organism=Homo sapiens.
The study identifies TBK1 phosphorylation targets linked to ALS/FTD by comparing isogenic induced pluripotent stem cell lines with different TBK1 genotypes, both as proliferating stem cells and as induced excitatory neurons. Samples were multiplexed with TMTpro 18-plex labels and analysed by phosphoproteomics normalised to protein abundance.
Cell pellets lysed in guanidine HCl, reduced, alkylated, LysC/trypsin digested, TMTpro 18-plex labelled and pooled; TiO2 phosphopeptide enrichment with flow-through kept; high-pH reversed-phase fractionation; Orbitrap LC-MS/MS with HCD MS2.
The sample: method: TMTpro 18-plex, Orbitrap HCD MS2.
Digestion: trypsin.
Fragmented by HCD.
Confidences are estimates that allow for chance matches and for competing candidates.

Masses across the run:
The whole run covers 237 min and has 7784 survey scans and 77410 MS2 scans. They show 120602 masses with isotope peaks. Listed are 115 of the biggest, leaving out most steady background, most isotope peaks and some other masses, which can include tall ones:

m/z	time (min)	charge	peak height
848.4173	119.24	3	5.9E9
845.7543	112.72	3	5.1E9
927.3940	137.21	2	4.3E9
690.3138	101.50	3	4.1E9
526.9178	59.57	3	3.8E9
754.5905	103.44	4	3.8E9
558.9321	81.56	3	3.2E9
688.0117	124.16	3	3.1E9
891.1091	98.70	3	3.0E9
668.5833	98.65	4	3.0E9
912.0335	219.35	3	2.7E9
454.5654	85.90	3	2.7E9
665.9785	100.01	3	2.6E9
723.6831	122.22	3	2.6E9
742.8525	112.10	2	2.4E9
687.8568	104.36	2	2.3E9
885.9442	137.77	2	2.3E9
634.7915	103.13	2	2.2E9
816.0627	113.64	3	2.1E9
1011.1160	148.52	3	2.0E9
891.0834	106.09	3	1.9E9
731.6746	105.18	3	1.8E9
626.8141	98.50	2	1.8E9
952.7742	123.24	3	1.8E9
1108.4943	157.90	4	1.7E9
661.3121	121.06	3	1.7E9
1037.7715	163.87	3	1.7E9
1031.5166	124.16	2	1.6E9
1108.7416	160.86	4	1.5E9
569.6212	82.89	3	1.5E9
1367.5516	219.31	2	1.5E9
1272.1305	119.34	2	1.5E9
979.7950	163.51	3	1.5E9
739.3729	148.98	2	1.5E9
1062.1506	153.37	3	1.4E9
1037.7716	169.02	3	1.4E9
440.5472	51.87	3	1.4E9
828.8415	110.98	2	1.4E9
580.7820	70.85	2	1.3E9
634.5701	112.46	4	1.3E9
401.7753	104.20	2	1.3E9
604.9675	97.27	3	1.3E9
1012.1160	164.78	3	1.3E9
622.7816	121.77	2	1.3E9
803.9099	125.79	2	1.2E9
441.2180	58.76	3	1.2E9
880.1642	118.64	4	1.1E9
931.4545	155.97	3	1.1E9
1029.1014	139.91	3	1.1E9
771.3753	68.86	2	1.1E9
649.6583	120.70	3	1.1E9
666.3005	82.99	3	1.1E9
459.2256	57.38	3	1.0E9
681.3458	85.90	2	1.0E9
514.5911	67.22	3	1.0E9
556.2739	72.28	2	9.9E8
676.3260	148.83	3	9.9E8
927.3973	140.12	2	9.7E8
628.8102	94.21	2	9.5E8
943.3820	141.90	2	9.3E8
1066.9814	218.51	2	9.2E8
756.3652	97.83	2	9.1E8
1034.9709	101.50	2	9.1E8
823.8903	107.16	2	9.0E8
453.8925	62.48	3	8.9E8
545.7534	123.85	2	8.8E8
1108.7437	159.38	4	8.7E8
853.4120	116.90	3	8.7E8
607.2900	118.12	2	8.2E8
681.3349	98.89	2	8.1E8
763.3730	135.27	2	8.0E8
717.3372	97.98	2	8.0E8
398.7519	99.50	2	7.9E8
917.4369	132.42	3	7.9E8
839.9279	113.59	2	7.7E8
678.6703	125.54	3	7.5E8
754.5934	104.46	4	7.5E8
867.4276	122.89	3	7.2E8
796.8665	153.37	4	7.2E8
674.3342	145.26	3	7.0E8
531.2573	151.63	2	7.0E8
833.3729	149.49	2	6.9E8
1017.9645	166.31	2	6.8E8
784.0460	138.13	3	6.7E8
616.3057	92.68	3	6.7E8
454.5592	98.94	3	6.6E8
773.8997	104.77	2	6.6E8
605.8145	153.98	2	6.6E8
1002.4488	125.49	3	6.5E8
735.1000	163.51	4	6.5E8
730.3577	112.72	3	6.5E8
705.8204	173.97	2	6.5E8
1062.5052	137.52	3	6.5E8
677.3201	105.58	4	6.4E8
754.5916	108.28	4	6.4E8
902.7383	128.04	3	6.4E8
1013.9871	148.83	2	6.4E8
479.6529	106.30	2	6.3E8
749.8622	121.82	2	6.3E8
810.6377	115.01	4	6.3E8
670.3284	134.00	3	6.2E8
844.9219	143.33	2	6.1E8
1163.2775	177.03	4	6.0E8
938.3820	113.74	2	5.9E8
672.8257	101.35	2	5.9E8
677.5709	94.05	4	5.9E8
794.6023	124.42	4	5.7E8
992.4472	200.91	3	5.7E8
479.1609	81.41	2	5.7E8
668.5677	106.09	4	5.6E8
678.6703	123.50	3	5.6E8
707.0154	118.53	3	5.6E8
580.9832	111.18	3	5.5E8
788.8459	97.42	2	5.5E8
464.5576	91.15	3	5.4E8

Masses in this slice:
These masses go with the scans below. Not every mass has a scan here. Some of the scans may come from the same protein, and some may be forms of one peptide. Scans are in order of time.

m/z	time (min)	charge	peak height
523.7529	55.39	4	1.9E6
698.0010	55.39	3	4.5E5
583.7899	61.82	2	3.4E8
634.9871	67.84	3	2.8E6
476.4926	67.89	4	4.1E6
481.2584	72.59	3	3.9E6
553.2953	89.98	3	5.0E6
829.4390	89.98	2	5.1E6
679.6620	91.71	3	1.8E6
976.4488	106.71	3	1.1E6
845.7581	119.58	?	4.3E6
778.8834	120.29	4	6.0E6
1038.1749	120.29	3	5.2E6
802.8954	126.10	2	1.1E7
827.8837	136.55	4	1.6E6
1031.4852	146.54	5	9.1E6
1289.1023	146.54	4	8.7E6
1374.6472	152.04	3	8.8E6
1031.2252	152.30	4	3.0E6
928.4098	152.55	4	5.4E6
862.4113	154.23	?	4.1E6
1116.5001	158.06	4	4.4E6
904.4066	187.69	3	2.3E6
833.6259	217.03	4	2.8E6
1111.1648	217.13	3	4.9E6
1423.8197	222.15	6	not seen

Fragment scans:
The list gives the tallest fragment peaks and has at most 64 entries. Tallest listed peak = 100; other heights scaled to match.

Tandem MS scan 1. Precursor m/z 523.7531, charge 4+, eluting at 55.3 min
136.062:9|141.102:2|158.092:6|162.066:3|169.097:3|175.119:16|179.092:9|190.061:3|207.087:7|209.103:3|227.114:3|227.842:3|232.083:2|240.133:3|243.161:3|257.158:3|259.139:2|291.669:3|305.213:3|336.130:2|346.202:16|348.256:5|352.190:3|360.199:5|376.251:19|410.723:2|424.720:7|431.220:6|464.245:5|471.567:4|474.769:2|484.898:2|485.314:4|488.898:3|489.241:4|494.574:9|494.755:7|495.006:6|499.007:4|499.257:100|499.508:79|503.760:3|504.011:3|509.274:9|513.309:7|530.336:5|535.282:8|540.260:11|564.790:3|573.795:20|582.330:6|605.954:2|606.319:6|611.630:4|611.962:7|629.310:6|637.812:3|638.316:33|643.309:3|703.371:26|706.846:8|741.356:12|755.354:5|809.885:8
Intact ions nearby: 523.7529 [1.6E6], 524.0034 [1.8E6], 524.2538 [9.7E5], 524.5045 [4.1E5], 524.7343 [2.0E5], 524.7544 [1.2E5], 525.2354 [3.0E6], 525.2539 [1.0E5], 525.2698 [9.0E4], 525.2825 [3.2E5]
Ion assignments: p-98(4+) at 499.257 | p-98(4+)+i at 499.508 | y12(2+) at 638.316 | y7 at 703.371 | y11(2+) at 573.795 | b1 at 376.251 | y1 at 175.119 | y14-98(2+) at 741.356 | y10(2+) at 509.274 | y13(2+) at 706.846 | y5 at 535.282 | y15-98(2+) at 809.885 | b5-98(2+) at 424.720 | b2 at 513.309 | b3-98 at 582.330 | y12-18(2+) at 629.310 | y6 at 606.319 | y1-17 at 158.092 | y4 at 464.245 | b4-98(2+) at 360.199 | a1 at 348.256 | a2 at 485.314 | y13(3+) at 471.567 | b6-98(2+) at 489.241 | b2(2+) at 257.158 | intact tag at 305.213 | y11-18(2+) at 564.790 | internal PA at 169.097 | y7(2+) at 352.190 | b3-98(2+) at 291.669 | internal PAA at 240.133 | internal PA-28 at 141.102 | y2-17 at 259.139
Candidate: (tmtpro)-AHS(ph)HEEASRPAATSTR - secure, 99%

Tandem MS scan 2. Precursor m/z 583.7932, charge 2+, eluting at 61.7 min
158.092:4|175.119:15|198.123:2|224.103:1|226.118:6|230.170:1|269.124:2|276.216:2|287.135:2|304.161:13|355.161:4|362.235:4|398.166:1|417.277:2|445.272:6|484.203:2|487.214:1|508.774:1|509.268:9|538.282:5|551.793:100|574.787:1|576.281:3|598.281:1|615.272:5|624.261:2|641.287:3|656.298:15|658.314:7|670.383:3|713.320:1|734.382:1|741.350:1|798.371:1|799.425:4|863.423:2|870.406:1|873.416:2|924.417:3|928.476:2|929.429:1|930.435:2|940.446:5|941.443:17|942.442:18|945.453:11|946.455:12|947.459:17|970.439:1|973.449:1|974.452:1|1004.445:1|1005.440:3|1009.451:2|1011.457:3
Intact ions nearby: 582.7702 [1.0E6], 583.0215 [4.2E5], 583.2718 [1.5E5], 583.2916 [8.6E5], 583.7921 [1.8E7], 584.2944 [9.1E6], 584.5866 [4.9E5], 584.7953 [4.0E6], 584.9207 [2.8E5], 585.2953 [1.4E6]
Ion assignments: p-64(2+) at 551.793 | y1 at 175.119 | y2 at 304.161 | b2 at 509.268 | y5 at 658.314 | b2-64 at 445.272 | b5-64 at 799.425 | y1-17 at 158.092 | b1 at 362.235 | y5-17 at 641.287 | b4-64 at 670.383 | y2-17 at 287.135 | b5 at 863.423 | y6-64 at 741.350 | b6-18 at 974.452 | p-18(2+) at 574.787 | b4 at 734.382
Candidate: (tmtpro)-GM(ox)PQEER - secure, 99%

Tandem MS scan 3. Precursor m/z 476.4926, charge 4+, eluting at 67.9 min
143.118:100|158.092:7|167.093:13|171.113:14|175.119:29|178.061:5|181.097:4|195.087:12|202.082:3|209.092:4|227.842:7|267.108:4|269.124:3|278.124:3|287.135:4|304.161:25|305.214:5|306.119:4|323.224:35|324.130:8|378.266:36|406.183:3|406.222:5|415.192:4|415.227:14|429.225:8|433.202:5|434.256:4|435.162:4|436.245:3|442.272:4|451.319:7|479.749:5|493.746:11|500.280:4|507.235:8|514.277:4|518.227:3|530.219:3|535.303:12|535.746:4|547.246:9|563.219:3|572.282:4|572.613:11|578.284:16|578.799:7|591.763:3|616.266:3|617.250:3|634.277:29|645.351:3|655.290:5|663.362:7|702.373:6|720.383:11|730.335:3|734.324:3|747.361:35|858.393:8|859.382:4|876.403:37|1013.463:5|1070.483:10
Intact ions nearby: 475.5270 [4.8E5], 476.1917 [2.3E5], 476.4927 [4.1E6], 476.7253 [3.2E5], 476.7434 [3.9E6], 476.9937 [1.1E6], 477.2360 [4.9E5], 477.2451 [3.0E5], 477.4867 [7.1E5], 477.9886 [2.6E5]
Ion assignments: y7 at 876.403 | y6 at 747.361 | y1 at 175.119 | y5 at 634.277 | y2 at 304.161 | y9 at 1070.483 | y4 at 547.246 | y8(2+) at 507.235 | y7-18 at 858.393 | internal GHE at 324.130 | y1-17 at 158.092 | b8(2+) at 578.799 | y3 at 433.202 | y11-18(2+) at 655.290 | y8 at 1013.463 | intact tag at 305.214 | y9(2+) at 535.746 | y7-17 at 859.382 | internal GHE-18 at 306.119 | b7(2+) at 514.277 | y3-18 at 415.192 | y2-17 at 287.135 | y6-17 at 730.335 | y5-18 at 616.266 | y4-17 at 530.219 | y5-17 at 617.250
Candidate: (tmtpro)-AVTEQGHELSNEER - secure, 99%

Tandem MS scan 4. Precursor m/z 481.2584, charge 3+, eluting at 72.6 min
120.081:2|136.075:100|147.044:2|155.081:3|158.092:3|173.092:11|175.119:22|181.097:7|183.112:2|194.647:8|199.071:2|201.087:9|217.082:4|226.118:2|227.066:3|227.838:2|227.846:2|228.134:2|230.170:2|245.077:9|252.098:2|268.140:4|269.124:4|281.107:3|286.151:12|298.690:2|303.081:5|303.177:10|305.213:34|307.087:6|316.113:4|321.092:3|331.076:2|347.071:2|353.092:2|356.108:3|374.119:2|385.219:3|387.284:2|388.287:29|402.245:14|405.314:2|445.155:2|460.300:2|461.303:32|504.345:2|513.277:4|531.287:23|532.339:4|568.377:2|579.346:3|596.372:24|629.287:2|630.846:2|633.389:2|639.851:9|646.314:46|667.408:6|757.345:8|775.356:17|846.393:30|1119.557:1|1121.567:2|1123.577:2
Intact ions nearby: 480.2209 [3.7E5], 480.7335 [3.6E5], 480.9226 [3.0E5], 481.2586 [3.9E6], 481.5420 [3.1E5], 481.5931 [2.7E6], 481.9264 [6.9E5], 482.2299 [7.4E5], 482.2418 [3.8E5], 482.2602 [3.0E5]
Ion assignments: Imm-Y at 136.075 | y5 at 646.314 | intact tag at 305.213 | y7 at 846.393 | b2 at 596.372 | y4 at 531.287 | y1 at 175.119 | y6 at 775.356 | y3 at 402.245 | y2-17 at 286.151 | internal AE-28 at 173.092 | y2 at 303.177 | y8(2+) at 639.851 | internal AE at 201.087 | internal ED at 245.077 | y6-18 at 757.345 | b3 at 667.408 | y4-18 at 513.277 | internal AED at 316.113 | internal ED-28 at 217.082 | y1-17 at 158.092 | b2-17 at 579.346 | internal ED-18 at 227.066 | internal EDE-18 at 356.108 | y3-17 at 385.219 | internal VQ at 228.134 | internal K(tmtpro)A at 504.345 | y5-17 at 629.287 | b2(2+) at 298.690 | a2 at 568.377 | internal AEDE at 445.155 | internal K(tmtpro)AE at 633.389 | internal EDE at 374.119 | b7-18 at 1121.567 | y8-18(2+) at 630.846
Candidate: YK(tmtpro)AEDEVQR - secure, 99%

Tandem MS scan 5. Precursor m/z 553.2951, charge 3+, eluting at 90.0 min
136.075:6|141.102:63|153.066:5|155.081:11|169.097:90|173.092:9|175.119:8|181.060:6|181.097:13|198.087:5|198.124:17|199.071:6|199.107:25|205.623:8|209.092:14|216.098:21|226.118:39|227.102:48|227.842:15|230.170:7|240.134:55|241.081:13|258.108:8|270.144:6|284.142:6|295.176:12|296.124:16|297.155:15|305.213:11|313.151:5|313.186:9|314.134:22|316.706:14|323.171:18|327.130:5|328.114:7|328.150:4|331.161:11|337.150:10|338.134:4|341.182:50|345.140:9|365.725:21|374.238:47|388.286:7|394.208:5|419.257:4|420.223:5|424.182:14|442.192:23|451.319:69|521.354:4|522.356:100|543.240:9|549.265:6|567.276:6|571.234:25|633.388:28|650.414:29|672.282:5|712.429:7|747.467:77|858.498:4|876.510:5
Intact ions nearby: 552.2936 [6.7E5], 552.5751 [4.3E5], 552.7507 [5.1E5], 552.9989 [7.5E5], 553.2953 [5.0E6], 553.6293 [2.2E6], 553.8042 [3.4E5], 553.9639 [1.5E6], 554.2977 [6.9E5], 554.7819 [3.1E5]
Ion assignments: y2 at 522.356 | y4 at 747.467 | y1 at 451.319 | y4(2+) at 374.238 | y3 at 650.414 | y3-17 at 633.388 | y4-17(2+) at 365.725 | internal PQA at 297.155 | intact tag at 305.213
Candidate: (tmtpro)-ESM(ox)ENPQAK(tmtpro) - probable, 95%

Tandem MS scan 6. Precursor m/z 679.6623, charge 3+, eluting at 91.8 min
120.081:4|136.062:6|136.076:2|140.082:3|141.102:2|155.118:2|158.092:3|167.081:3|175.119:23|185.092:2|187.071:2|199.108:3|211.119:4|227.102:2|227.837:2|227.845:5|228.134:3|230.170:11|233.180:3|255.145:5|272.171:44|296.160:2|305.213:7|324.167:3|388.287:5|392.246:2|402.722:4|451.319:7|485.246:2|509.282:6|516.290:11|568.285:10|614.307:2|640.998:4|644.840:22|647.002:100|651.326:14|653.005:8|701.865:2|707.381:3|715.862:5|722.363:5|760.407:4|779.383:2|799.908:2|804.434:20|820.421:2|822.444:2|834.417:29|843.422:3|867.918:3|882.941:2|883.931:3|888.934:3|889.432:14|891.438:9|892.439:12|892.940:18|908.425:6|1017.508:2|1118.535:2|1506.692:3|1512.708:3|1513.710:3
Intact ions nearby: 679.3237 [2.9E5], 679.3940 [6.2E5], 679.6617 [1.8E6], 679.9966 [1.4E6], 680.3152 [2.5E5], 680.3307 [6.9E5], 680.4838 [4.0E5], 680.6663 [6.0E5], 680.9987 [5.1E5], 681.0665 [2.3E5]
Ion assignments: p-98(3+) at 647.002 | y2 at 272.171 | b15-98(2+) at 834.417 | y1 at 175.119 | y13-98(2+) at 644.840 | y8-98 at 804.434 | b4 at 651.326 | y10-98(2+) at 516.290 | b9(2+) at 568.285 | intact tag at 305.213 | b7 at 908.425 | y5-98 at 509.282 | b12(2+) at 715.862 | y2-17 at 255.145 | b5 at 722.363 | y8-98(2+) at 402.722 | y1-17 at 158.092 | internal PT at 199.108 | y7-98 at 707.381 | b1 at 392.246 | b6 at 779.383 | b9-17 at 1118.535 | b16-98(2+) at 882.941 | internal DA at 187.071 | internal PPT at 296.160 | b14(2+) at 799.908
Candidate: (tmtpro)-SGSDAGEARPPTPAS(ph)PR - secure, 99%

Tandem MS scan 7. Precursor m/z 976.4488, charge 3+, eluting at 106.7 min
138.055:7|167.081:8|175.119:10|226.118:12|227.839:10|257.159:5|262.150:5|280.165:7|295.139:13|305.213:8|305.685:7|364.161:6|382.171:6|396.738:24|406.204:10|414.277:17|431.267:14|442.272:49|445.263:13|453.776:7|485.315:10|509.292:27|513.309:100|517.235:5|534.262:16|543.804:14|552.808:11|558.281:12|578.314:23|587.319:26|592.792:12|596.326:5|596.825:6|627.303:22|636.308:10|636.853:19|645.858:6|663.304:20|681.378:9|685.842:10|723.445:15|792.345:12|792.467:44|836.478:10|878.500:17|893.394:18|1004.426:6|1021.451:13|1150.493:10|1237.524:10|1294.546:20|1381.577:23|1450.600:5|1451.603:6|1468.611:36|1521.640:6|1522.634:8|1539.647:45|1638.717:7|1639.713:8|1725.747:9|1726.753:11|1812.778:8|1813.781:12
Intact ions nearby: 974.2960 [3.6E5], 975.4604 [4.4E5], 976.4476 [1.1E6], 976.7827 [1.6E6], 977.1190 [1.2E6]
Ion assignments: b2 at 513.309 | b1 at 442.272 | y15 at 1539.647 | b5-98 at 792.467 | y14 at 1468.611 | b7-98(2+) at 509.292 | b5-98(2+) at 396.738 | y13 at 1381.577 | y12 at 1294.546 | y6 at 663.304 | y8 at 893.394 | a1 at 414.277 | y5 at 534.262 | b4 at 723.445 | y9 at 1021.451 | b6-98(2+) at 445.263 | internal PQ at 226.118 | b8-18(2+) at 592.792 | b7(2+) at 558.281 | y7 at 792.345 | y18+i at 1813.781 | b8-98(2+) at 552.808 | y17+i at 1726.753 | y4 at 406.204 | a2 at 485.315 | y10 at 1150.493 | y11 at 1237.524 | b9-18(2+) at 636.308 | b10-18(2+) at 685.842 | y1 at 175.119 | b11-98(2+) at 681.378 | y17 at 1725.747 | y16+i at 1639.713 | y15-17 at 1522.634 | intact tag at 305.213 | y18 at 1812.778 | y16 at 1638.717 | b3(2+) at 305.685 | y15-18 at 1521.640 | b9-98(2+)+i at 596.825 | y9-17 at 1004.426 | b10-98(2+) at 645.858 | y14-18+i at 1451.603 | b9-98(2+) at 596.326 | y2 at 262.150 | b2(2+) at 257.159 | y5-17 at 517.235 | y14-18 at 1450.600
Candidate: (tmtpro)-HAPLS(ph)PQSSVASSGSEQTEEQGSSR - secure, 99%

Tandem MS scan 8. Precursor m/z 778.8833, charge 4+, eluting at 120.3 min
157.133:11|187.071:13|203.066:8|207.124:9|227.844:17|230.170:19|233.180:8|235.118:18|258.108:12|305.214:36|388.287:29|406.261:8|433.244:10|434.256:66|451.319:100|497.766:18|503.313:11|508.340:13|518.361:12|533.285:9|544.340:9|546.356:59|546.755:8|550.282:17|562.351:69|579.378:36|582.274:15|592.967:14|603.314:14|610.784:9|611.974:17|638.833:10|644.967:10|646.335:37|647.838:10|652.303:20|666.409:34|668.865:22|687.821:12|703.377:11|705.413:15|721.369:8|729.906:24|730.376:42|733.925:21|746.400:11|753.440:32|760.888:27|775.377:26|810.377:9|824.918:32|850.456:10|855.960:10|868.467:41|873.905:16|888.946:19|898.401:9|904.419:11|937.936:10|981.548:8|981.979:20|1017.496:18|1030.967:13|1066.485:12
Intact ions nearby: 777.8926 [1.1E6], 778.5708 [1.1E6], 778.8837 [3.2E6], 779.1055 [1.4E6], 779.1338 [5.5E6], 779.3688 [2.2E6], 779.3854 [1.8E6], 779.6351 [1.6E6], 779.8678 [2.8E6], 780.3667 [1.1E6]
Ion assignments: y1 at 451.319 | y2-17 at 562.351 | b1 at 434.256 | y5 at 868.467 | b3 at 646.335 | intact tag at 305.214 | y2 at 579.378 | y3 at 666.409 | y4 at 753.440 | b9-98(2+) at 824.918 | b8-98(2+) at 760.888 | b4 at 775.377 | b6(2+) at 668.865 | b12-98(2+) at 981.979 | b10-98(2+) at 888.946 | b13-98(2+) at 1017.496 | b9(2+) at 873.905 | b12(2+) at 1030.967 | internal GE at 187.071 | internal GEA at 258.108 | b13(2+) at 1066.485 | b5 at 904.419 | b7-98(2+) at 703.377 | a2 at 503.313 | b10(2+) at 937.936 | y5-18 at 850.456 | internal DS at 203.066 | a1 at 406.261 | y6 at 981.548
Candidate: (tmtpro)-EPDEEK(tmtpro)S(ph)DQQGEALDSSQK(tmtpro) - secure, 99%

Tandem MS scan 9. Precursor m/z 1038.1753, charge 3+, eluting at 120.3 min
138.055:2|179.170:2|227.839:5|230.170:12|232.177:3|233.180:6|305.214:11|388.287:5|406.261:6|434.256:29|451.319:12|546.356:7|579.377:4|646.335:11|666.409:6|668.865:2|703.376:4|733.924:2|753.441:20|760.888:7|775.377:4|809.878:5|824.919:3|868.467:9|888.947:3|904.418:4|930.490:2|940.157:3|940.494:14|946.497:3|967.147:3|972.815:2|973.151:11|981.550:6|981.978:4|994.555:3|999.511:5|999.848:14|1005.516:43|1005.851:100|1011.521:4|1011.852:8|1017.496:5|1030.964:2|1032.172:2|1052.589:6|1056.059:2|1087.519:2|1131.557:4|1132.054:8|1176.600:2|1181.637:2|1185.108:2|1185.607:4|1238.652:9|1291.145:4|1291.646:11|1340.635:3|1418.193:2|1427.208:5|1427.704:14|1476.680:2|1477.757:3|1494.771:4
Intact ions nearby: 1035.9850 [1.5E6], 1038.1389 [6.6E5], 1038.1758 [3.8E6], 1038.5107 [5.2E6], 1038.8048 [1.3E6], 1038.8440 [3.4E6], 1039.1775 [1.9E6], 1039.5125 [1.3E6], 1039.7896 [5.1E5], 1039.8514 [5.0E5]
The same neutral mass as scan 8, at another charge and at about the same time. The peaks in common include scan 8's b6(2+), b12(2+), y1, y2, y3, y4, y5 and y6.
Ion assignments: p-98(3+)+i at 1005.851 | p-98(3+) at 1005.516 | b1 at 434.256 | y4 at 753.441 | y1 at 451.319 | b3 at 646.335 | intact tag at 305.214 | y18-98(2+)+i at 1291.646 | y5 at 868.467 | y9 at 1238.652 | b15-98(2+)+i at 1132.054 | b8-98(2+) at 760.888 | y7 at 1052.589 | y6 at 981.550 | a1 at 406.261 | y3 at 666.409 | b8(2+) at 809.878 | b13-98(2+) at 1017.496 | y18-98(2+) at 1291.145 | y11 at 1494.771 | b15-98(2+) at 1131.557 | b7-98(2+) at 703.376 | y2 at 579.377 | b5 at 904.418 | y16-98(2+)+i at 1185.607 | b4 at 775.377 | b12-98(2+) at 981.978 | b9-98(2+) at 824.919 | b10-98(2+) at 888.947 | p-18(3+) at 1032.172 | b6(2+) at 668.865 | y16-98(2+) at 1185.108 | y8 at 1181.637 | b12(2+) at 1030.964 | y14-98(2+) at 1056.059
Candidate: (tmtpro)-EPDEEK(tmtpro)S(ph)DQQGEALDSSQK(tmtpro) - secure, 99%

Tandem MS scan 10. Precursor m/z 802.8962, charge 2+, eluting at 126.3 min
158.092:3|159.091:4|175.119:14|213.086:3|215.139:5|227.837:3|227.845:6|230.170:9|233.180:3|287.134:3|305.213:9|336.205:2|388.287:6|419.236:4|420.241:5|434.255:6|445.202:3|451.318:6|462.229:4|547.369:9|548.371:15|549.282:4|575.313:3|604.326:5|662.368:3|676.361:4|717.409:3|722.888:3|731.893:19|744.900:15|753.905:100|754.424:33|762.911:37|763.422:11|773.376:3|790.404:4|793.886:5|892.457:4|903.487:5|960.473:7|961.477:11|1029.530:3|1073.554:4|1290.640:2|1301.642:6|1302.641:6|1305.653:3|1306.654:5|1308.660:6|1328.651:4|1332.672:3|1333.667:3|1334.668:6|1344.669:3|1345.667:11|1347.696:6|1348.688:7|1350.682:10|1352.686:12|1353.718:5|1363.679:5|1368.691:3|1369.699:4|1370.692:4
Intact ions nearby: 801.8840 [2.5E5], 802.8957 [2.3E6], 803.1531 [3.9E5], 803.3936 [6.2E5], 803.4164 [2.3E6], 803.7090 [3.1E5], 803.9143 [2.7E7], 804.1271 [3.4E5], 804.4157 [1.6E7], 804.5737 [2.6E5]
Ion assignments: p-98(2+) at 753.905 | y1 at 175.119 | intact tag at 305.213 | b1 at 434.255 | b3-98 at 604.326 | y8 at 903.487 | p-18(2+) at 793.886 | y10-98 at 1073.554 | y7 at 790.404 | y4 at 462.229 | y6 at 676.361 | y5 at 575.313 | y1-17 at 158.092 | b4-98 at 717.409 | y7-17 at 773.376 | y4-17 at 445.202 | y2-17 at 287.134
Candidate: (tmtpro)-ETS(ph)INTLGTER - favoured, 75%; or (tmtpro)-ET(ph)SINTLGTER - outside chance, 25%

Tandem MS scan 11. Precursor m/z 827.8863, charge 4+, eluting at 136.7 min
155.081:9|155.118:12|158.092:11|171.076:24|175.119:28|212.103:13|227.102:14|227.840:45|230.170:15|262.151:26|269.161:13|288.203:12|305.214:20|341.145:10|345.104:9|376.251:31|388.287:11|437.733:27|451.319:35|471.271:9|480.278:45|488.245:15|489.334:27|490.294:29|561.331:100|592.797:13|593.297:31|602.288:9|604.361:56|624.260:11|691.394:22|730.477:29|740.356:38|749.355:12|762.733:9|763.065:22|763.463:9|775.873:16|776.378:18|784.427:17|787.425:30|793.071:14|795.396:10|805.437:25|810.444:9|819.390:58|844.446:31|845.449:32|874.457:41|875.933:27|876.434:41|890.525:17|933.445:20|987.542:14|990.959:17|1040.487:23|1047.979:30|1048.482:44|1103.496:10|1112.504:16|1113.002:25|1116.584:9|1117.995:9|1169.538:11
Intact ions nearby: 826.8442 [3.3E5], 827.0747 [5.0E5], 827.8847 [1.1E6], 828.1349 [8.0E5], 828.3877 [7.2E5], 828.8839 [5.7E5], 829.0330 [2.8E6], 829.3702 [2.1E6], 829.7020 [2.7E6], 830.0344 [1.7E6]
Ion assignments: y15(2+) at 819.390 | b3 at 604.361 | y19(2+)+i at 1048.482 | y16(2+)+i at 876.434 | b6-98 at 874.457 | y13(2+) at 740.356 | b1 at 376.251 | b5-18 at 787.425 | y19(2+) at 1047.979 | y1 at 175.119 | y16(2+) at 875.933 | b2 at 489.334 | y2 at 262.151 | b5 at 805.437 | y20(2+)+i at 1113.002 | y9 at 1040.487 | b4 at 691.394 | y17(2+) at 933.445 | intact tag at 305.214 | y14(2+)+i at 776.378 | y18(2+) at 990.959 | y14(2+) at 775.873 | y20(2+) at 1112.504 | y4 at 488.245 | b7-98 at 987.542 | internal EP at 227.102 | internal NP at 212.103 | y6 at 749.355 | y10 at 1169.538 | y1-17 at 158.092 | y20-18(2+) at 1103.496 | internal NPE at 341.145 | internal PG at 155.081 | b8-98 at 1116.584 | internal NDD at 345.104 | y5 at 602.288
Candidate: (tmtpro)-ALDSNS(ph)LENDDLSAPGREPGHFNPESR - secure, 99%

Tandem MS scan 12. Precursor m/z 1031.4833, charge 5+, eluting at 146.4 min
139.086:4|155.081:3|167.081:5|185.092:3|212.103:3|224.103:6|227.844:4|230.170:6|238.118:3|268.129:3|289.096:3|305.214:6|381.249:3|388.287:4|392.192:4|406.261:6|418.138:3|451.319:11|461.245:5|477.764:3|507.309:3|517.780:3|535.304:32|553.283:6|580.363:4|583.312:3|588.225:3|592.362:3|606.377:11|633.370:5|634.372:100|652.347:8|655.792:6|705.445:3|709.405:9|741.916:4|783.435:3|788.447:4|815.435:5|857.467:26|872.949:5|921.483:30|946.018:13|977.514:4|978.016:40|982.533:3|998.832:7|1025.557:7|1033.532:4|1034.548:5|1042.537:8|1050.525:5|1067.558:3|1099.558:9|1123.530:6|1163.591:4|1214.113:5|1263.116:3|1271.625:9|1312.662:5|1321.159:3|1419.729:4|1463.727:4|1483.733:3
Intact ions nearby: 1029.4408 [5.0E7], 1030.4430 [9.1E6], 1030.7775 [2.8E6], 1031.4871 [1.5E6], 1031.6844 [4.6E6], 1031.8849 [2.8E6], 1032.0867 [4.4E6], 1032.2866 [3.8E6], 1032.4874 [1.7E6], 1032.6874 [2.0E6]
Ion assignments: b3 at 634.372 | y11(2+) at 978.016 | b2 at 535.304 | y5 at 921.483 | b6-98 at 857.467 | y11-64(2+) at 946.018 | a3 at 606.377 | y1 at 451.319 | y13(2+) at 1099.558 | y16(2+) at 1271.625 | y3 at 709.405 | y11(3+) at 652.347 | y12(2+) at 1042.537 | b8-98 at 1025.557 | b8 at 1123.530 | b1 at 406.261 | intact tag at 305.214 | y8(2+) at 815.435 | y9(2+) at 872.949 | internal PS-18 at 167.081 | b11-98 at 1312.662 | y6 at 1050.525 | y5(2+) at 461.245 | internal PLDM(ox)K(tmtpro)E at 1034.548 | y15(2+) at 1214.113 | y2 at 580.363 | b5 at 788.447 | y12-18(2+) at 1033.532 | y14(2+) at 1163.591 | y7(2+) at 741.916 | y20(2+) at 1463.727 | y16-17(2+) at 1263.116 | y17(2+) at 1321.159 | internal PG at 155.081 | y8-64(2+) at 783.435 | internal C(cam)Q at 289.096 | a2 at 507.309 | internal C(cam)QE at 418.138 | y13-64(2+) at 1067.558 | internal PS at 185.092 | b13-98 at 1483.733
Candidate: (tmtpro)-TEVPGS(ph)PAGTEGNC(cam)QEATGPSTVDTQNEPLDM(ox)K(tmtpro)EPDEEK(tmtpro) - secure, 99%

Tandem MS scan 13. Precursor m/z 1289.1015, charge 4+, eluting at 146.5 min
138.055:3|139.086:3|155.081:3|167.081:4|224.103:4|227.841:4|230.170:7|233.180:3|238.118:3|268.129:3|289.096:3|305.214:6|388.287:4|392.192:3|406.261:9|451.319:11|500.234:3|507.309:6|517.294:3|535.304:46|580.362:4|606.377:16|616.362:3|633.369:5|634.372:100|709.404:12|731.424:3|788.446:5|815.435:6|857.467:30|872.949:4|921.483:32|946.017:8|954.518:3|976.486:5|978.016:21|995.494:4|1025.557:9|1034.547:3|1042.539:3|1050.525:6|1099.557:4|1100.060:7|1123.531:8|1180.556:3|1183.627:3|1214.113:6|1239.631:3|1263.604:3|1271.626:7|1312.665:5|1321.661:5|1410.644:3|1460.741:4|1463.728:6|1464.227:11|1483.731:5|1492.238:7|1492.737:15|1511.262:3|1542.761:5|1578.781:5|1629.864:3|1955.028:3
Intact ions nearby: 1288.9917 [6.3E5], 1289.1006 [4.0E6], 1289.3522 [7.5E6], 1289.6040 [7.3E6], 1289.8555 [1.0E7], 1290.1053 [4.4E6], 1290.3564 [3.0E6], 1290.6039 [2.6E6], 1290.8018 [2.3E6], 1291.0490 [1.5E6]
The same neutral mass as scan 12, in a different charge state and at about the same time. Shared peaks include that scan's y8(2+), y9(2+), y11(2+), y12(2+), y13(2+), y15(2+), y16(2+) and y20(2+).
Ion assignments: b3 at 634.372 | b2 at 535.304 | y5 at 921.483 | b6-98 at 857.467 | y11(2+) at 978.016 | a3 at 606.377 | y21(2+)+i at 1492.737 | y3 at 709.404 | y20(2+)+i at 1464.227 | y1 at 451.319 | b1 at 406.261 | b8-98 at 1025.557 | y11-64(2+) at 946.017 | b8 at 1123.531 | y16(2+) at 1271.626 | y21(2+) at 1492.238 | y13(2+)+i at 1100.060 | intact tag at 305.214 | y8(2+) at 815.435 | y15(2+) at 1214.113 | y6 at 1050.525 | a2 at 507.309 | y20(2+) at 1463.728 | b13-98 at 1483.731 | b11-98 at 1312.665 | y22(2+) at 1542.761 | b5 at 788.446 | y2 at 580.362 | y9(2+) at 872.949 | y13(2+) at 1099.557 | b11 at 1410.644 | b10-18 at 1263.604 | b3-18 at 616.362 | b2-18 at 517.294 | y12(2+) at 1042.539 | y11 at 1955.028 | b10-98 at 1183.627 | internal PLDM(ox)K(tmtpro)E at 1034.547 | b7-98 at 954.518 | internal C(cam)Q at 289.096 | internal PSTVD at 500.234 | y8 at 1629.864 | internal PG at 155.081 | b4 at 731.424 | y16-64(2+) at 1239.631 | b9 at 1180.556
Candidate: (tmtpro)-TEVPGS(ph)PAGTEGNC(cam)QEATGPSTVDTQNEPLDM(ox)K(tmtpro)EPDEEK(tmtpro) - secure, 99%

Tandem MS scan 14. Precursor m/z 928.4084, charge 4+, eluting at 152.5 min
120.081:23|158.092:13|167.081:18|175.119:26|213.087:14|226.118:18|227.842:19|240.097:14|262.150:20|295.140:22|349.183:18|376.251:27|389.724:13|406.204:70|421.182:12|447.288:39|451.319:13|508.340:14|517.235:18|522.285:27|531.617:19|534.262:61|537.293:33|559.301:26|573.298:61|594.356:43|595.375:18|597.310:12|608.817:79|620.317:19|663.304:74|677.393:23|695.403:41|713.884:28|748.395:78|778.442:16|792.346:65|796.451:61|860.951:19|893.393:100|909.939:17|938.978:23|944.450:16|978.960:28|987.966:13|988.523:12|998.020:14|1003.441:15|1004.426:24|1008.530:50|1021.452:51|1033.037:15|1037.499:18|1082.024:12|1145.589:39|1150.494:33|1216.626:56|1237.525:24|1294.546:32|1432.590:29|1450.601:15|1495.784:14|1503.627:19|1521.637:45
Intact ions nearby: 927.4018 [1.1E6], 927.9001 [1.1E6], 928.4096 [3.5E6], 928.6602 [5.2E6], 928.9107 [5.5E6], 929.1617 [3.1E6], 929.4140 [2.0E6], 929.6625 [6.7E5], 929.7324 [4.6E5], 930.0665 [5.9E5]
Against scan 7, this peptide measures about 783.28 Da heavier. The peaks in common include scan 7's y5, y6, y7, y8, y9, y10, y11 and y12.
Ion assignments: y8 at 893.393 | b9(2+) at 608.817 | b12-98(2+) at 748.395 | y6 at 663.304 | y4 at 406.204 | y7 at 792.346 | y5 at 534.262 | b5 at 796.451 | b8(2+) at 573.298 | b9 at 1216.626 | y9 at 1021.452 | b7 at 1008.530 | y15-98 at 1521.637 | b3 at 594.356 | b4 at 695.403 | b2 at 447.288 | b8 at 1145.589 | y10 at 1150.494 | y12 at 1294.546 | b11(2+) at 713.884 | b1 at 376.251 | y1 at 175.119 | y11 at 1237.525 | y9-17 at 1004.426 | b4-18 at 677.393 | Imm-F at 120.081 | y2 at 262.150 | b14-98(2+) at 860.951 | b17-18(2+) at 1037.499 | y5-17 at 517.235 | y3 at 349.183 | internal PQ at 226.118 | b14(2+) at 909.939 | b5-18 at 778.442 | b15-18(2+) at 944.450 | y14-98 at 1450.601 | b18-98(2+) at 1033.037 | y9-18 at 1003.441 | internal PD at 213.087 | b12-98 at 1495.784 | y1-17 at 158.092 | b16-18(2+) at 987.966 | b18(2+) at 1082.024 | internal PDHA at 421.182
Candidate: (tmtpro)-AAFTTPDHAPLS(ph)PQSSVASS(ph)GSEQTEEQGSSR - uncertain, 50%; or (tmtpro)-AAFTTPDHAPLS(ph)PQSSVAS(ph)SGSEQTEEQGSSR - uncertain, 40%; or (tmtpro)-AAFTTPDHAPLS(ph)PQS(ph)SVASSGSEQTEEQGSSR - outside chance, 5%

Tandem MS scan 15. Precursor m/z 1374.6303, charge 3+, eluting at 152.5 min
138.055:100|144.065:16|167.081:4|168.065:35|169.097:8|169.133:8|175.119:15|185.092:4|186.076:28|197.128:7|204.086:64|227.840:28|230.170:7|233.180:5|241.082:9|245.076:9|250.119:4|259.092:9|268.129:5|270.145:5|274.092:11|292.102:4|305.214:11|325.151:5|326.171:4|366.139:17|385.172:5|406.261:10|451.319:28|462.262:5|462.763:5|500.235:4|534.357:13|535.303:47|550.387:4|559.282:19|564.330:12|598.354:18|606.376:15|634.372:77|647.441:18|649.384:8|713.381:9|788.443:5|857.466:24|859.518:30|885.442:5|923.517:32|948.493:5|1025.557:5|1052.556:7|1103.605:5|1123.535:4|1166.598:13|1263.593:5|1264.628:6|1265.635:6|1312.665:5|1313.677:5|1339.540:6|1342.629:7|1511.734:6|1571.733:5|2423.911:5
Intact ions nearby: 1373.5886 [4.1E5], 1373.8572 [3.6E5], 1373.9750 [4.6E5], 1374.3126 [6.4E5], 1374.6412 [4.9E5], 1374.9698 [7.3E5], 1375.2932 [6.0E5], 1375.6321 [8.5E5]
Against scan 13, this peptide measures about 1031.51 Da lighter. The peaks in common include scan 13's b1, b2, b3, b5, b8 and y1. Moved by the same mass, divided by the ion's charge: that scan's y8 to 598.354 (y2 here), y11 to 923.517 (y5 here), y11(2+) to 462.262 (y5(2+) here).
Ion assignments: b3 at 634.372 | b2 at 535.303 | y5 at 923.517 | y5-64 at 859.518 | y1 at 451.319 | b6-98 at 857.466 | y2 at 598.354 | a3 at 606.376 | y7 at 1166.598 | y2-64 at 534.357 | intact tag at 305.214 | b1 at 406.261 | y3 at 713.381 | y3-64 at 649.384 | y6 at 1052.556 | b8-98 at 1025.557 | b5 at 788.443 | y5(2+)+i at 462.763 | y5(2+) at 462.262 | b11-98+i at 1313.677 | b11-98 at 1312.665 | b10-18 at 1263.593 | b8 at 1123.535 | internal EVP at 326.171 | internal PSTVD at 500.235
Candidate: (tmtpro)-TEVPGS(ph)PAGTEGNC(cam)QEATGPSTVDTQNEPLDM(ox)K(tmtpro) - probable, 90%

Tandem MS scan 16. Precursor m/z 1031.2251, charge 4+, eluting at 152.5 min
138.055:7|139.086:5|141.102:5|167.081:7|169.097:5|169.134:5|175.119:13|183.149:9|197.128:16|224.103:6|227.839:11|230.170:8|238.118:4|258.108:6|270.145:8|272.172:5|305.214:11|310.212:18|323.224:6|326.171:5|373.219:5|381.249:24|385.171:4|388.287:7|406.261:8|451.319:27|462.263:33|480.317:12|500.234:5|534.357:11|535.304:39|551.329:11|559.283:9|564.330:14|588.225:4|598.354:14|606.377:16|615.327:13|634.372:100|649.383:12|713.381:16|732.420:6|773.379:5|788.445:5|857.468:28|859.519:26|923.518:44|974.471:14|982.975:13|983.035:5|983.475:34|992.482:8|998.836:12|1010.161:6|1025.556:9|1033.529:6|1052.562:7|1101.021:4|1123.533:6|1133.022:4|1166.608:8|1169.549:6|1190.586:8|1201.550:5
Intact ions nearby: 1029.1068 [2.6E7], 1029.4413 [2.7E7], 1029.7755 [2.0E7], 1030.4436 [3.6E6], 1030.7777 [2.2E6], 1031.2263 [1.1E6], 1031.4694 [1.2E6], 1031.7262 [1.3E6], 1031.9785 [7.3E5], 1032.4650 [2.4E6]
The same neutral mass as scan 15, in a different charge state and at about the same time. Shared peaks include scan 15's b8, y1, y2, y3, y5, y5(2+), y6 and y7.
Ion assignments: b3 at 634.372 | y5 at 923.518 | b2 at 535.304 | y5(2+) at 462.263 | b6-98 at 857.468 | y1 at 451.319 | y5-64 at 859.519 | y3 at 713.381 | a3 at 606.377 | internal VP at 197.128 | y2 at 598.354 | y3-64 at 649.383 | intact tag at 305.214 | y2-64 at 534.357 | b8-98 at 1025.556 | y7 at 1166.608 | b1 at 406.261 | y6 at 1052.562 | internal QE at 258.108 | b8 at 1123.533 | internal PA at 169.097 | internal VP-28 at 169.134 | internal EVP at 326.171 | b5 at 788.445 | internal PA-28 at 141.102 | internal PSTVD at 500.234
Candidate: (tmtpro)-TEVPGS(ph)PAGTEGNC(cam)QEATGPSTVDTQNEPLDM(ox)K(tmtpro) - probable, 90%

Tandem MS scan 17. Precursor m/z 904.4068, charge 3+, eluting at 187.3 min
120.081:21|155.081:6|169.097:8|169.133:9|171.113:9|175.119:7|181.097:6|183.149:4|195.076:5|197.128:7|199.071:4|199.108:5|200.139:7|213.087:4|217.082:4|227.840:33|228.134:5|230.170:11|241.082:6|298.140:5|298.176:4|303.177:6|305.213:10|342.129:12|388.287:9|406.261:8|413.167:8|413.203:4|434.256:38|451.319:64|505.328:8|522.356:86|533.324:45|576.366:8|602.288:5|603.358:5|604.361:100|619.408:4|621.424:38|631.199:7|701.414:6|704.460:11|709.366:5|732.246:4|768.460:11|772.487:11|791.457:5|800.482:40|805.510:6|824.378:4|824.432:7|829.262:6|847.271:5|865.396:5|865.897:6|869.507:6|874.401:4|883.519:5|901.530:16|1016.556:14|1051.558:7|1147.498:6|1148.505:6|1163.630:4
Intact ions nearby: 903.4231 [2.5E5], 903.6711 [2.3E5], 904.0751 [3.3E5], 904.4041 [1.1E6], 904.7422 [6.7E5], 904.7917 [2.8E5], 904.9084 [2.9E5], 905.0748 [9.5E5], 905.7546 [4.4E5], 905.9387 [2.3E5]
Ion assignments: b3 at 604.361 | y2 at 522.356 | y1 at 451.319 | b2 at 533.324 | b5 at 800.482 | y3 at 621.424 | b1 at 434.256 | Imm-F at 120.081 | b6 at 901.530 | b7 at 1016.556 | y4 at 768.460 | a5 at 772.487 | y4-64 at 704.460 | intact tag at 305.213 | internal VA at 171.113 | internal PV-28 at 169.133 | a2 at 505.328 | a1 at 406.261 | a3 at 576.366 | internal AP at 169.097 | internal PV at 197.128 | y5 at 869.507 | y5-64 at 805.510 | b4 at 701.414 | b6-18 at 883.519 | internal PVTN(deam) at 413.203 | internal TN(deam) at 217.082 | b8 at 1163.630 | internal TN(deam)-18 at 199.071 | internal PVT at 298.176
Candidate: (tmtpro)-EVAPVTN(deam)FS(ph)DS(ph)DDTM(ox)VAK(tmtpro) - probable, 90%

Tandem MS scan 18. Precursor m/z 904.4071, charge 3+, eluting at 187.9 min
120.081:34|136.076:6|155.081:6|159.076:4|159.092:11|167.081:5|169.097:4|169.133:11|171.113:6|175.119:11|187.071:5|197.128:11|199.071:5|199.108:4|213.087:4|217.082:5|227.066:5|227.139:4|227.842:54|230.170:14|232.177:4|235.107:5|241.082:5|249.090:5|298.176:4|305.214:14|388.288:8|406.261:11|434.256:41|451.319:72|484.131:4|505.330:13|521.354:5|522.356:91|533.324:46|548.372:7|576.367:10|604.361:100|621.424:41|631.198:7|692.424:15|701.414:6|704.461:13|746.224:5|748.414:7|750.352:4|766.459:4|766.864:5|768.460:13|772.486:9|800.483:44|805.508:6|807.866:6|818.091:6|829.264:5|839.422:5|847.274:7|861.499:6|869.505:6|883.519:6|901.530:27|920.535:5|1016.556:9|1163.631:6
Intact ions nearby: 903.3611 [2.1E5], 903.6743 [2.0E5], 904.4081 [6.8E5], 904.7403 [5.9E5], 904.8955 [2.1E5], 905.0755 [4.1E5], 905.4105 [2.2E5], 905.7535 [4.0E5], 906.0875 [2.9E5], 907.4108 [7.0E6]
The same precursor as scan 17. A modification may sit on another residue here, which would move the fragments between the two sites. Recurring here: scan 17's b5, b6, b7, b8, y1, y2, y3 and y4.
Ion assignments: b3 at 604.361 | y2 at 522.356 | y1 at 451.319 | b2 at 533.324 | b5 at 800.483 | y3 at 621.424 | b1 at 434.256 | Imm-F at 120.081 | b6 at 901.530 | intact tag at 305.214 | a2 at 505.330 | y4 at 768.460 | y4-64 at 704.461 | internal PV-28 at 169.133 | a1 at 406.261 | internal PV at 197.128 | a3 at 576.367 | a5 at 772.486 | b7 at 1016.556 | b4 at 701.414 | b8 at 1163.631 | b6-18 at 883.519 | internal VA at 171.113 | internal TN(deam) at 217.082 | internal TN(deam)-18 at 199.071 | internal PVT at 298.176 | internal AP at 169.097
Candidate: (tmtpro)-EVAPVTN(deam)FS(ph)DSDDT(ph)M(ox)VAK(tmtpro) - favoured, 75%; or (tmtpro)-EVAPVTNFS(ph)DS(ph)DDTM(ox)VAK(tmtpro) picked at isotope +1 - outside chance, 15%

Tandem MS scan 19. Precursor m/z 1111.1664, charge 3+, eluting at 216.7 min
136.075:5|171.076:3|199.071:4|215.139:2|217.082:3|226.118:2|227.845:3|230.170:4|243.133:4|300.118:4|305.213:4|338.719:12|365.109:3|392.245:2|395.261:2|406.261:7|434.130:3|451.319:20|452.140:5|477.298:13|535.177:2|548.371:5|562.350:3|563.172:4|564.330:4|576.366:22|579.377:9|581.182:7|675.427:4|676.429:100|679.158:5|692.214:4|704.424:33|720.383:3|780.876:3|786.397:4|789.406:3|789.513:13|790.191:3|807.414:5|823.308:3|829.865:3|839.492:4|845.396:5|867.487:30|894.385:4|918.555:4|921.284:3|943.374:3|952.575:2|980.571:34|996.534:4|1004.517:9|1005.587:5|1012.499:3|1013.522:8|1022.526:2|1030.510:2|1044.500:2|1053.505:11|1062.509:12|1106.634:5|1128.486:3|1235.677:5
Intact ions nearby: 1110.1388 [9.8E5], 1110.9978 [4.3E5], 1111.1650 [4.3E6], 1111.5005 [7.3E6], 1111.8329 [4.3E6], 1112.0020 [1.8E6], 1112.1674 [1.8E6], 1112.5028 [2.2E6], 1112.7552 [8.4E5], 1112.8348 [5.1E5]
Ion assignments: y3 at 676.429 | b6 at 980.571 | b4 at 704.424 | b5 at 867.487 | b3 at 576.366 | y1 at 451.319 | b2 at 477.298 | y4 at 789.513 | y3(2+) at 338.719 | y2 at 579.377 | b1 at 406.261 | y6 at 1005.587 | y7 at 1106.634 | y8 at 1235.677 | a3 at 548.371 | Imm-Y at 136.075 | a5 at 839.492 | internal SE-18 at 199.071 | y5 at 918.555 | intact tag at 305.213 | internal IE at 243.133 | y2-17 at 562.350 | internal SE at 217.082 | internal PQ at 226.118 | y4(2+) at 395.261 | a6 at 952.575 | internal IE-28 at 215.139
Candidate: (tmtpro)-TAVQYIES(ph)S(ph)DS(ph)EEIETSELPQK(tmtpro) - probable, 95%

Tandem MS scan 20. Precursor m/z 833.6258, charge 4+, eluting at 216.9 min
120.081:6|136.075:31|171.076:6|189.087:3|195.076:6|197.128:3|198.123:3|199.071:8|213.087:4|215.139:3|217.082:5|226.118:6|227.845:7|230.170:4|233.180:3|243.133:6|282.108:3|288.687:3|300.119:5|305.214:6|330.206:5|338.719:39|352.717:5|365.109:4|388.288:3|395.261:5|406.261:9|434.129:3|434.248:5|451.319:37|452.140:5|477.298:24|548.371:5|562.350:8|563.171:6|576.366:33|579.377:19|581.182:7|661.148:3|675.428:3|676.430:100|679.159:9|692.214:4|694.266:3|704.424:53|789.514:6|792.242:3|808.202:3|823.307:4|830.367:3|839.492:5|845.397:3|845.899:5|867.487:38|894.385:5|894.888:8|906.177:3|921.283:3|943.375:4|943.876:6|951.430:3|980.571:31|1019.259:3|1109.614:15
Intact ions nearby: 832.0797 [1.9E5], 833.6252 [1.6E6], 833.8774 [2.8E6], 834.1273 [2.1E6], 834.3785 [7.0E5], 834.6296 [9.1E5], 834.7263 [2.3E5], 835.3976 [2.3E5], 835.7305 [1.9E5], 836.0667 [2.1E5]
Ion assignments: y3 at 676.430 | b4 at 704.424 | y3(2+) at 338.719 | b5 at 867.487 | y1 at 451.319 | b3 at 576.366 | b6 at 980.571 | Imm-Y at 136.075 | b2 at 477.298 | y2 at 579.377 | b7 at 1109.614 | b1 at 406.261 | y2-17 at 562.350 | internal SE-18 at 199.071 | internal PQ at 226.118 | intact tag at 305.214 | internal IE at 243.133 | internal TS-18 at 171.076 | y4 at 789.514 | a3 at 548.371 | internal SE at 217.082 | y3-17(2+) at 330.206 | a5 at 839.492 | y4(2+) at 395.261 | internal IE-28 at 215.139 | internal PQ-28 at 198.123 | internal TS at 189.087
Candidate: (tmtpro)-TAVQYIES(ph)S(ph)DS(ph)EEIETSELPQK(tmtpro) - outside chance, 35%; or (tmtpro)-TAVQYIESS(ph)DS(ph)EEIETS(ph)ELPQK(tmtpro) - outside chance, 10%; or (tmtpro)-TAVQYIES(ph)S(ph)DSEEIETS(ph)ELPQK(tmtpro) - outside chance, 5%; or (tmtpro)-TAVQYIESSDS(ph)EEIET(ph)S(ph)ELPQK(tmtpro) - outside chance, 5%; or something unlisted - uncertain, 45%

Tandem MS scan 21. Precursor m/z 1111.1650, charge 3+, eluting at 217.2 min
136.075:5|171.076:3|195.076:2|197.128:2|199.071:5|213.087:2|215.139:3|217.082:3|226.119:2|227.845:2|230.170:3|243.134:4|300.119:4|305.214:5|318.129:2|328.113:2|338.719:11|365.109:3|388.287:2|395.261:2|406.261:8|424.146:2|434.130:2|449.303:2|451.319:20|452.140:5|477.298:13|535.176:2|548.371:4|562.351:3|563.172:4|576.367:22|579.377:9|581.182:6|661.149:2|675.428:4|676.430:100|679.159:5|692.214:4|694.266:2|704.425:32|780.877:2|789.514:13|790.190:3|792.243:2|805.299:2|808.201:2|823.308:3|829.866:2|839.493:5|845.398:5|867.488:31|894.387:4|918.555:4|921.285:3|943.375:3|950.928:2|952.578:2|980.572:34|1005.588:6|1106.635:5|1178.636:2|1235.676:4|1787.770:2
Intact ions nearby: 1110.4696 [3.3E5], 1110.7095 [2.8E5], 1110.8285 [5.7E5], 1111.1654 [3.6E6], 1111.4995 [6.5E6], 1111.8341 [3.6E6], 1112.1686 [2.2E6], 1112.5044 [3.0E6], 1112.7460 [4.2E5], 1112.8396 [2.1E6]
The same precursor as scan 19. Shared peaks include scan 19's y3, y3(2+), y4, y4(2+), y5, y6, y7 and y8.
Ion assignments: y3 at 676.430 | b6 at 980.572 | b4 at 704.425 | b5 at 867.488 | b3 at 576.367 | y1 at 451.319 | b2 at 477.298 | y4 at 789.514 | y3(2+) at 338.719 | y2 at 579.377 | b1 at 406.261 | y6 at 1005.588 | intact tag at 305.214 | a5 at 839.493 | Imm-Y at 136.075 | y7 at 1106.635 | internal SE-18 at 199.071 | y8 at 1235.676 | internal ETS-18 at 300.119 | internal IE at 243.134 | a3 at 548.371 | y5 at 918.555 | y2-17 at 562.351 | internal SE at 217.082 | internal IE-28 at 215.139 | internal PQ at 226.119 | a6 at 952.578 | internal ETS at 318.129 | b8-98 at 1178.636 | y4(2+) at 395.261 | a2 at 449.303
Candidate: (tmtpro)-TAVQYIES(ph)S(ph)DS(ph)EEIETSELPQK(tmtpro) - probable, 95%

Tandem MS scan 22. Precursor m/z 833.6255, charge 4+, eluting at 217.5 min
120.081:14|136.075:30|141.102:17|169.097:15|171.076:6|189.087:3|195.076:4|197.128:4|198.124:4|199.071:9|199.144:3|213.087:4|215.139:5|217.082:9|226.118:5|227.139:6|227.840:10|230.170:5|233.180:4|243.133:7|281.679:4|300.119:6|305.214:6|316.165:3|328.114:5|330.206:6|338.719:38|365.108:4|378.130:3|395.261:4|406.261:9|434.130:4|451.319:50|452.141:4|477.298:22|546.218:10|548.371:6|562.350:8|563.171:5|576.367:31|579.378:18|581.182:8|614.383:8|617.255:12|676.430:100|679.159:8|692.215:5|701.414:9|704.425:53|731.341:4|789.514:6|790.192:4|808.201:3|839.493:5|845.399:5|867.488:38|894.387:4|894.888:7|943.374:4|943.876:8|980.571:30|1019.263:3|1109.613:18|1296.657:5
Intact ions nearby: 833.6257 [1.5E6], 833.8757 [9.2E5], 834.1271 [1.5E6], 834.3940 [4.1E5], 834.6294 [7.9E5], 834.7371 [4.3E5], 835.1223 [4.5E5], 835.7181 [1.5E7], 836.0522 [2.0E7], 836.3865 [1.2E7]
Ion assignments: y3 at 676.430 | b4 at 704.425 | y1 at 451.319 | y3(2+) at 338.719 | b5 at 867.488 | b3 at 576.367 | b6 at 980.571 | Imm-Y at 136.075 | b2 at 477.298 | y2 at 579.378 | b7 at 1109.613 | b1 at 406.261 | internal SE at 217.082 | internal SE-18 at 199.071 | y2-17 at 562.350 | internal IE at 243.133 | intact tag at 305.214 | y3-17(2+) at 330.206 | internal TS-18 at 171.076 | a3 at 548.371 | y4 at 789.514 | a5 at 839.493 | internal PQ at 226.118 | internal IE-28 at 215.139 | y4(2+) at 395.261 | internal PQ-28 at 198.124 | y2-17(2+) at 281.679 | internal TS at 189.087
Candidate: (tmtpro)-TAVQYIES(ph)S(ph)DS(ph)EEIETSELPQK(tmtpro) - uncertain, 40%; or (tmtpro)-TAVQYIESS(ph)DS(ph)EEIETS(ph)ELPQK(tmtpro) - outside chance, 5%; or (tmtpro)-TAVQYIES(ph)SDS(ph)EEIETS(ph)ELPQK(tmtpro) - outside chance, 5%; or (tmtpro)-TAVQYIES(ph)S(ph)DSEEIETS(ph)ELPQK(tmtpro) - outside chance, 5%; or something unlisted - uncertain, 45%

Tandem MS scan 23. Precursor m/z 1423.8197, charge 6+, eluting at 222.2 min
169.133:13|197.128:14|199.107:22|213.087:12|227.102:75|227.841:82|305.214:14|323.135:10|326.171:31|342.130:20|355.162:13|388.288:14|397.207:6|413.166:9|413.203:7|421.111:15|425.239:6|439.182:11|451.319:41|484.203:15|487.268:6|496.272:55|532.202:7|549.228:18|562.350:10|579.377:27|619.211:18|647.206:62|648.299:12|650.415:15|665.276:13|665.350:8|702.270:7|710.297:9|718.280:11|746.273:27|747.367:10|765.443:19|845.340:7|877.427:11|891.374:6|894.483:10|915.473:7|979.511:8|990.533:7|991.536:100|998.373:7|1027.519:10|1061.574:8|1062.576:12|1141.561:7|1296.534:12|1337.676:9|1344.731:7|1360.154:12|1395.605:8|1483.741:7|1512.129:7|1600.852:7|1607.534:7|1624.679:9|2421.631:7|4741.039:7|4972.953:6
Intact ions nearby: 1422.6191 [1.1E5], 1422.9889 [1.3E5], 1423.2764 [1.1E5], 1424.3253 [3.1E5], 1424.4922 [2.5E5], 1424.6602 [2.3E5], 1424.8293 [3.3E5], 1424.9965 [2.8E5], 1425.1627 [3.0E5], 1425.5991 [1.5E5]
Ion assignments: no ion series assigned
Candidate: unknown

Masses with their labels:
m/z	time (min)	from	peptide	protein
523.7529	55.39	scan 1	(tmtpro)-AHS(ph)HEEASRPAATSTR	SIPA1
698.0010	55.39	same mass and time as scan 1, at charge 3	(tmtpro)-AHS(ph)HEEASRPAATSTR	SIPA1
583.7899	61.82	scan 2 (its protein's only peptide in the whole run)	(tmtpro)-GM(ox)PQEER	DDX39B (rests on one peptide)
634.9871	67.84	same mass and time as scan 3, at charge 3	(tmtpro)-AVTEQGHELSNEER	YWHAB
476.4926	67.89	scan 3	(tmtpro)-AVTEQGHELSNEER	YWHAB
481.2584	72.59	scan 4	YK(tmtpro)AEDEVQR	HSPA1L (or a close relative)
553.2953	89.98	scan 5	(tmtpro)-ESM(ox)ENPQAK(tmtpro)	CAMSAP2
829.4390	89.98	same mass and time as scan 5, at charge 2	(tmtpro)-ESM(ox)ENPQAK(tmtpro)	CAMSAP2
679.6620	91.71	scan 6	(tmtpro)-SGSDAGEARPPTPAS(ph)PR	SIPA1
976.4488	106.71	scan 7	(tmtpro)-HAPLS(ph)PQSSVASSGSEQTEEQGSSR	SAMD4B
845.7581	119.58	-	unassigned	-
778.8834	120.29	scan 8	(tmtpro)-EPDEEK(tmtpro)S(ph)DQQGEALDSSQK(tmtpro)	LRRFIP1
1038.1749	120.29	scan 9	(tmtpro)-EPDEEK(tmtpro)S(ph)DQQGEALDSSQK(tmtpro)	LRRFIP1
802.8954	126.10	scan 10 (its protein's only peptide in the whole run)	(tmtpro)-ETS(ph)INTLGTER (site uncertain)	GPATCH2L (rests on one peptide)
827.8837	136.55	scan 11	(tmtpro)-ALDSNS(ph)LENDDLSAPGREPGHFNPESR	LRRFIP1
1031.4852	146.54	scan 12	(tmtpro)-TEVPGS(ph)PAGTEGNC(cam)QEATGPSTVDTQNEPLDM(ox)K(tmtpro)EPDEEK(tmtpro)	LRRFIP1
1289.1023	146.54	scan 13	(tmtpro)-TEVPGS(ph)PAGTEGNC(cam)QEATGPSTVDTQNEPLDM(ox)K(tmtpro)EPDEEK(tmtpro)	LRRFIP1
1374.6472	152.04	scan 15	(tmtpro)-TEVPGS(ph)PAGTEGNC(cam)QEATGPSTVDTQNEPLDM(ox)K(tmtpro)	LRRFIP1
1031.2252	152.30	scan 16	(tmtpro)-TEVPGS(ph)PAGTEGNC(cam)QEATGPSTVDTQNEPLDM(ox)K(tmtpro)	LRRFIP1
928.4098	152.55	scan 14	(tmtpro)-AAFTTPDHAPLS(ph)PQSSVASS(ph)GSEQTEEQGSSR (site uncertain)	SAMD4B
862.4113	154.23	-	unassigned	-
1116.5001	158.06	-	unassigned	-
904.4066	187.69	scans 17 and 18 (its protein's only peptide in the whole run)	(tmtpro)-EVAPVTN(deam)FS(ph)DS(ph)DDTM(ox)VAK(tmtpro)	GPATCH2L (rests on one peptide)
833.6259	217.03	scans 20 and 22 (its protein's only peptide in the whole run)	(tmtpro)-TAVQYIES(ph)S(ph)DS(ph)EEIETSELPQK(tmtpro) (only a guess)	HLTF, if the peptide is right (rests on one peptide)
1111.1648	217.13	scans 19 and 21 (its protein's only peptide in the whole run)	(tmtpro)-TAVQYIES(ph)S(ph)DS(ph)EEIETSELPQK(tmtpro)	HLTF (rests on one peptide)
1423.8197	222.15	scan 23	unassigned	-

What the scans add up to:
- Scans 1 and 6: 2 peptides of Signal-induced proliferation-associated protein 1 (SIPA1, Q96FS4). These scans cover residues 53-69 and 72-87 of its 1042 residues.
- Scans 7 and 14: 2 peptides of Protein Smaug homolog 2 (SAMD4B, Q5PRF9). These scans cover residues 260-291 of its 694 residues.
- Scans 8, 9, 11, 12, 13, 15 and 16: 4 peptides of Leucine-rich repeat flightless-interacting protein 1 (LRRFIP1, Q32MZ4). These scans cover residues 516-567 and 763-789 of its 808 residues.
- Scans 10, 17 and 18: 2 peptides of G patch domain-containing protein 2-like (GPATCH2L, Q9NWQ4). These scans cover residues 78-95 and 329-339 of its 482 residues.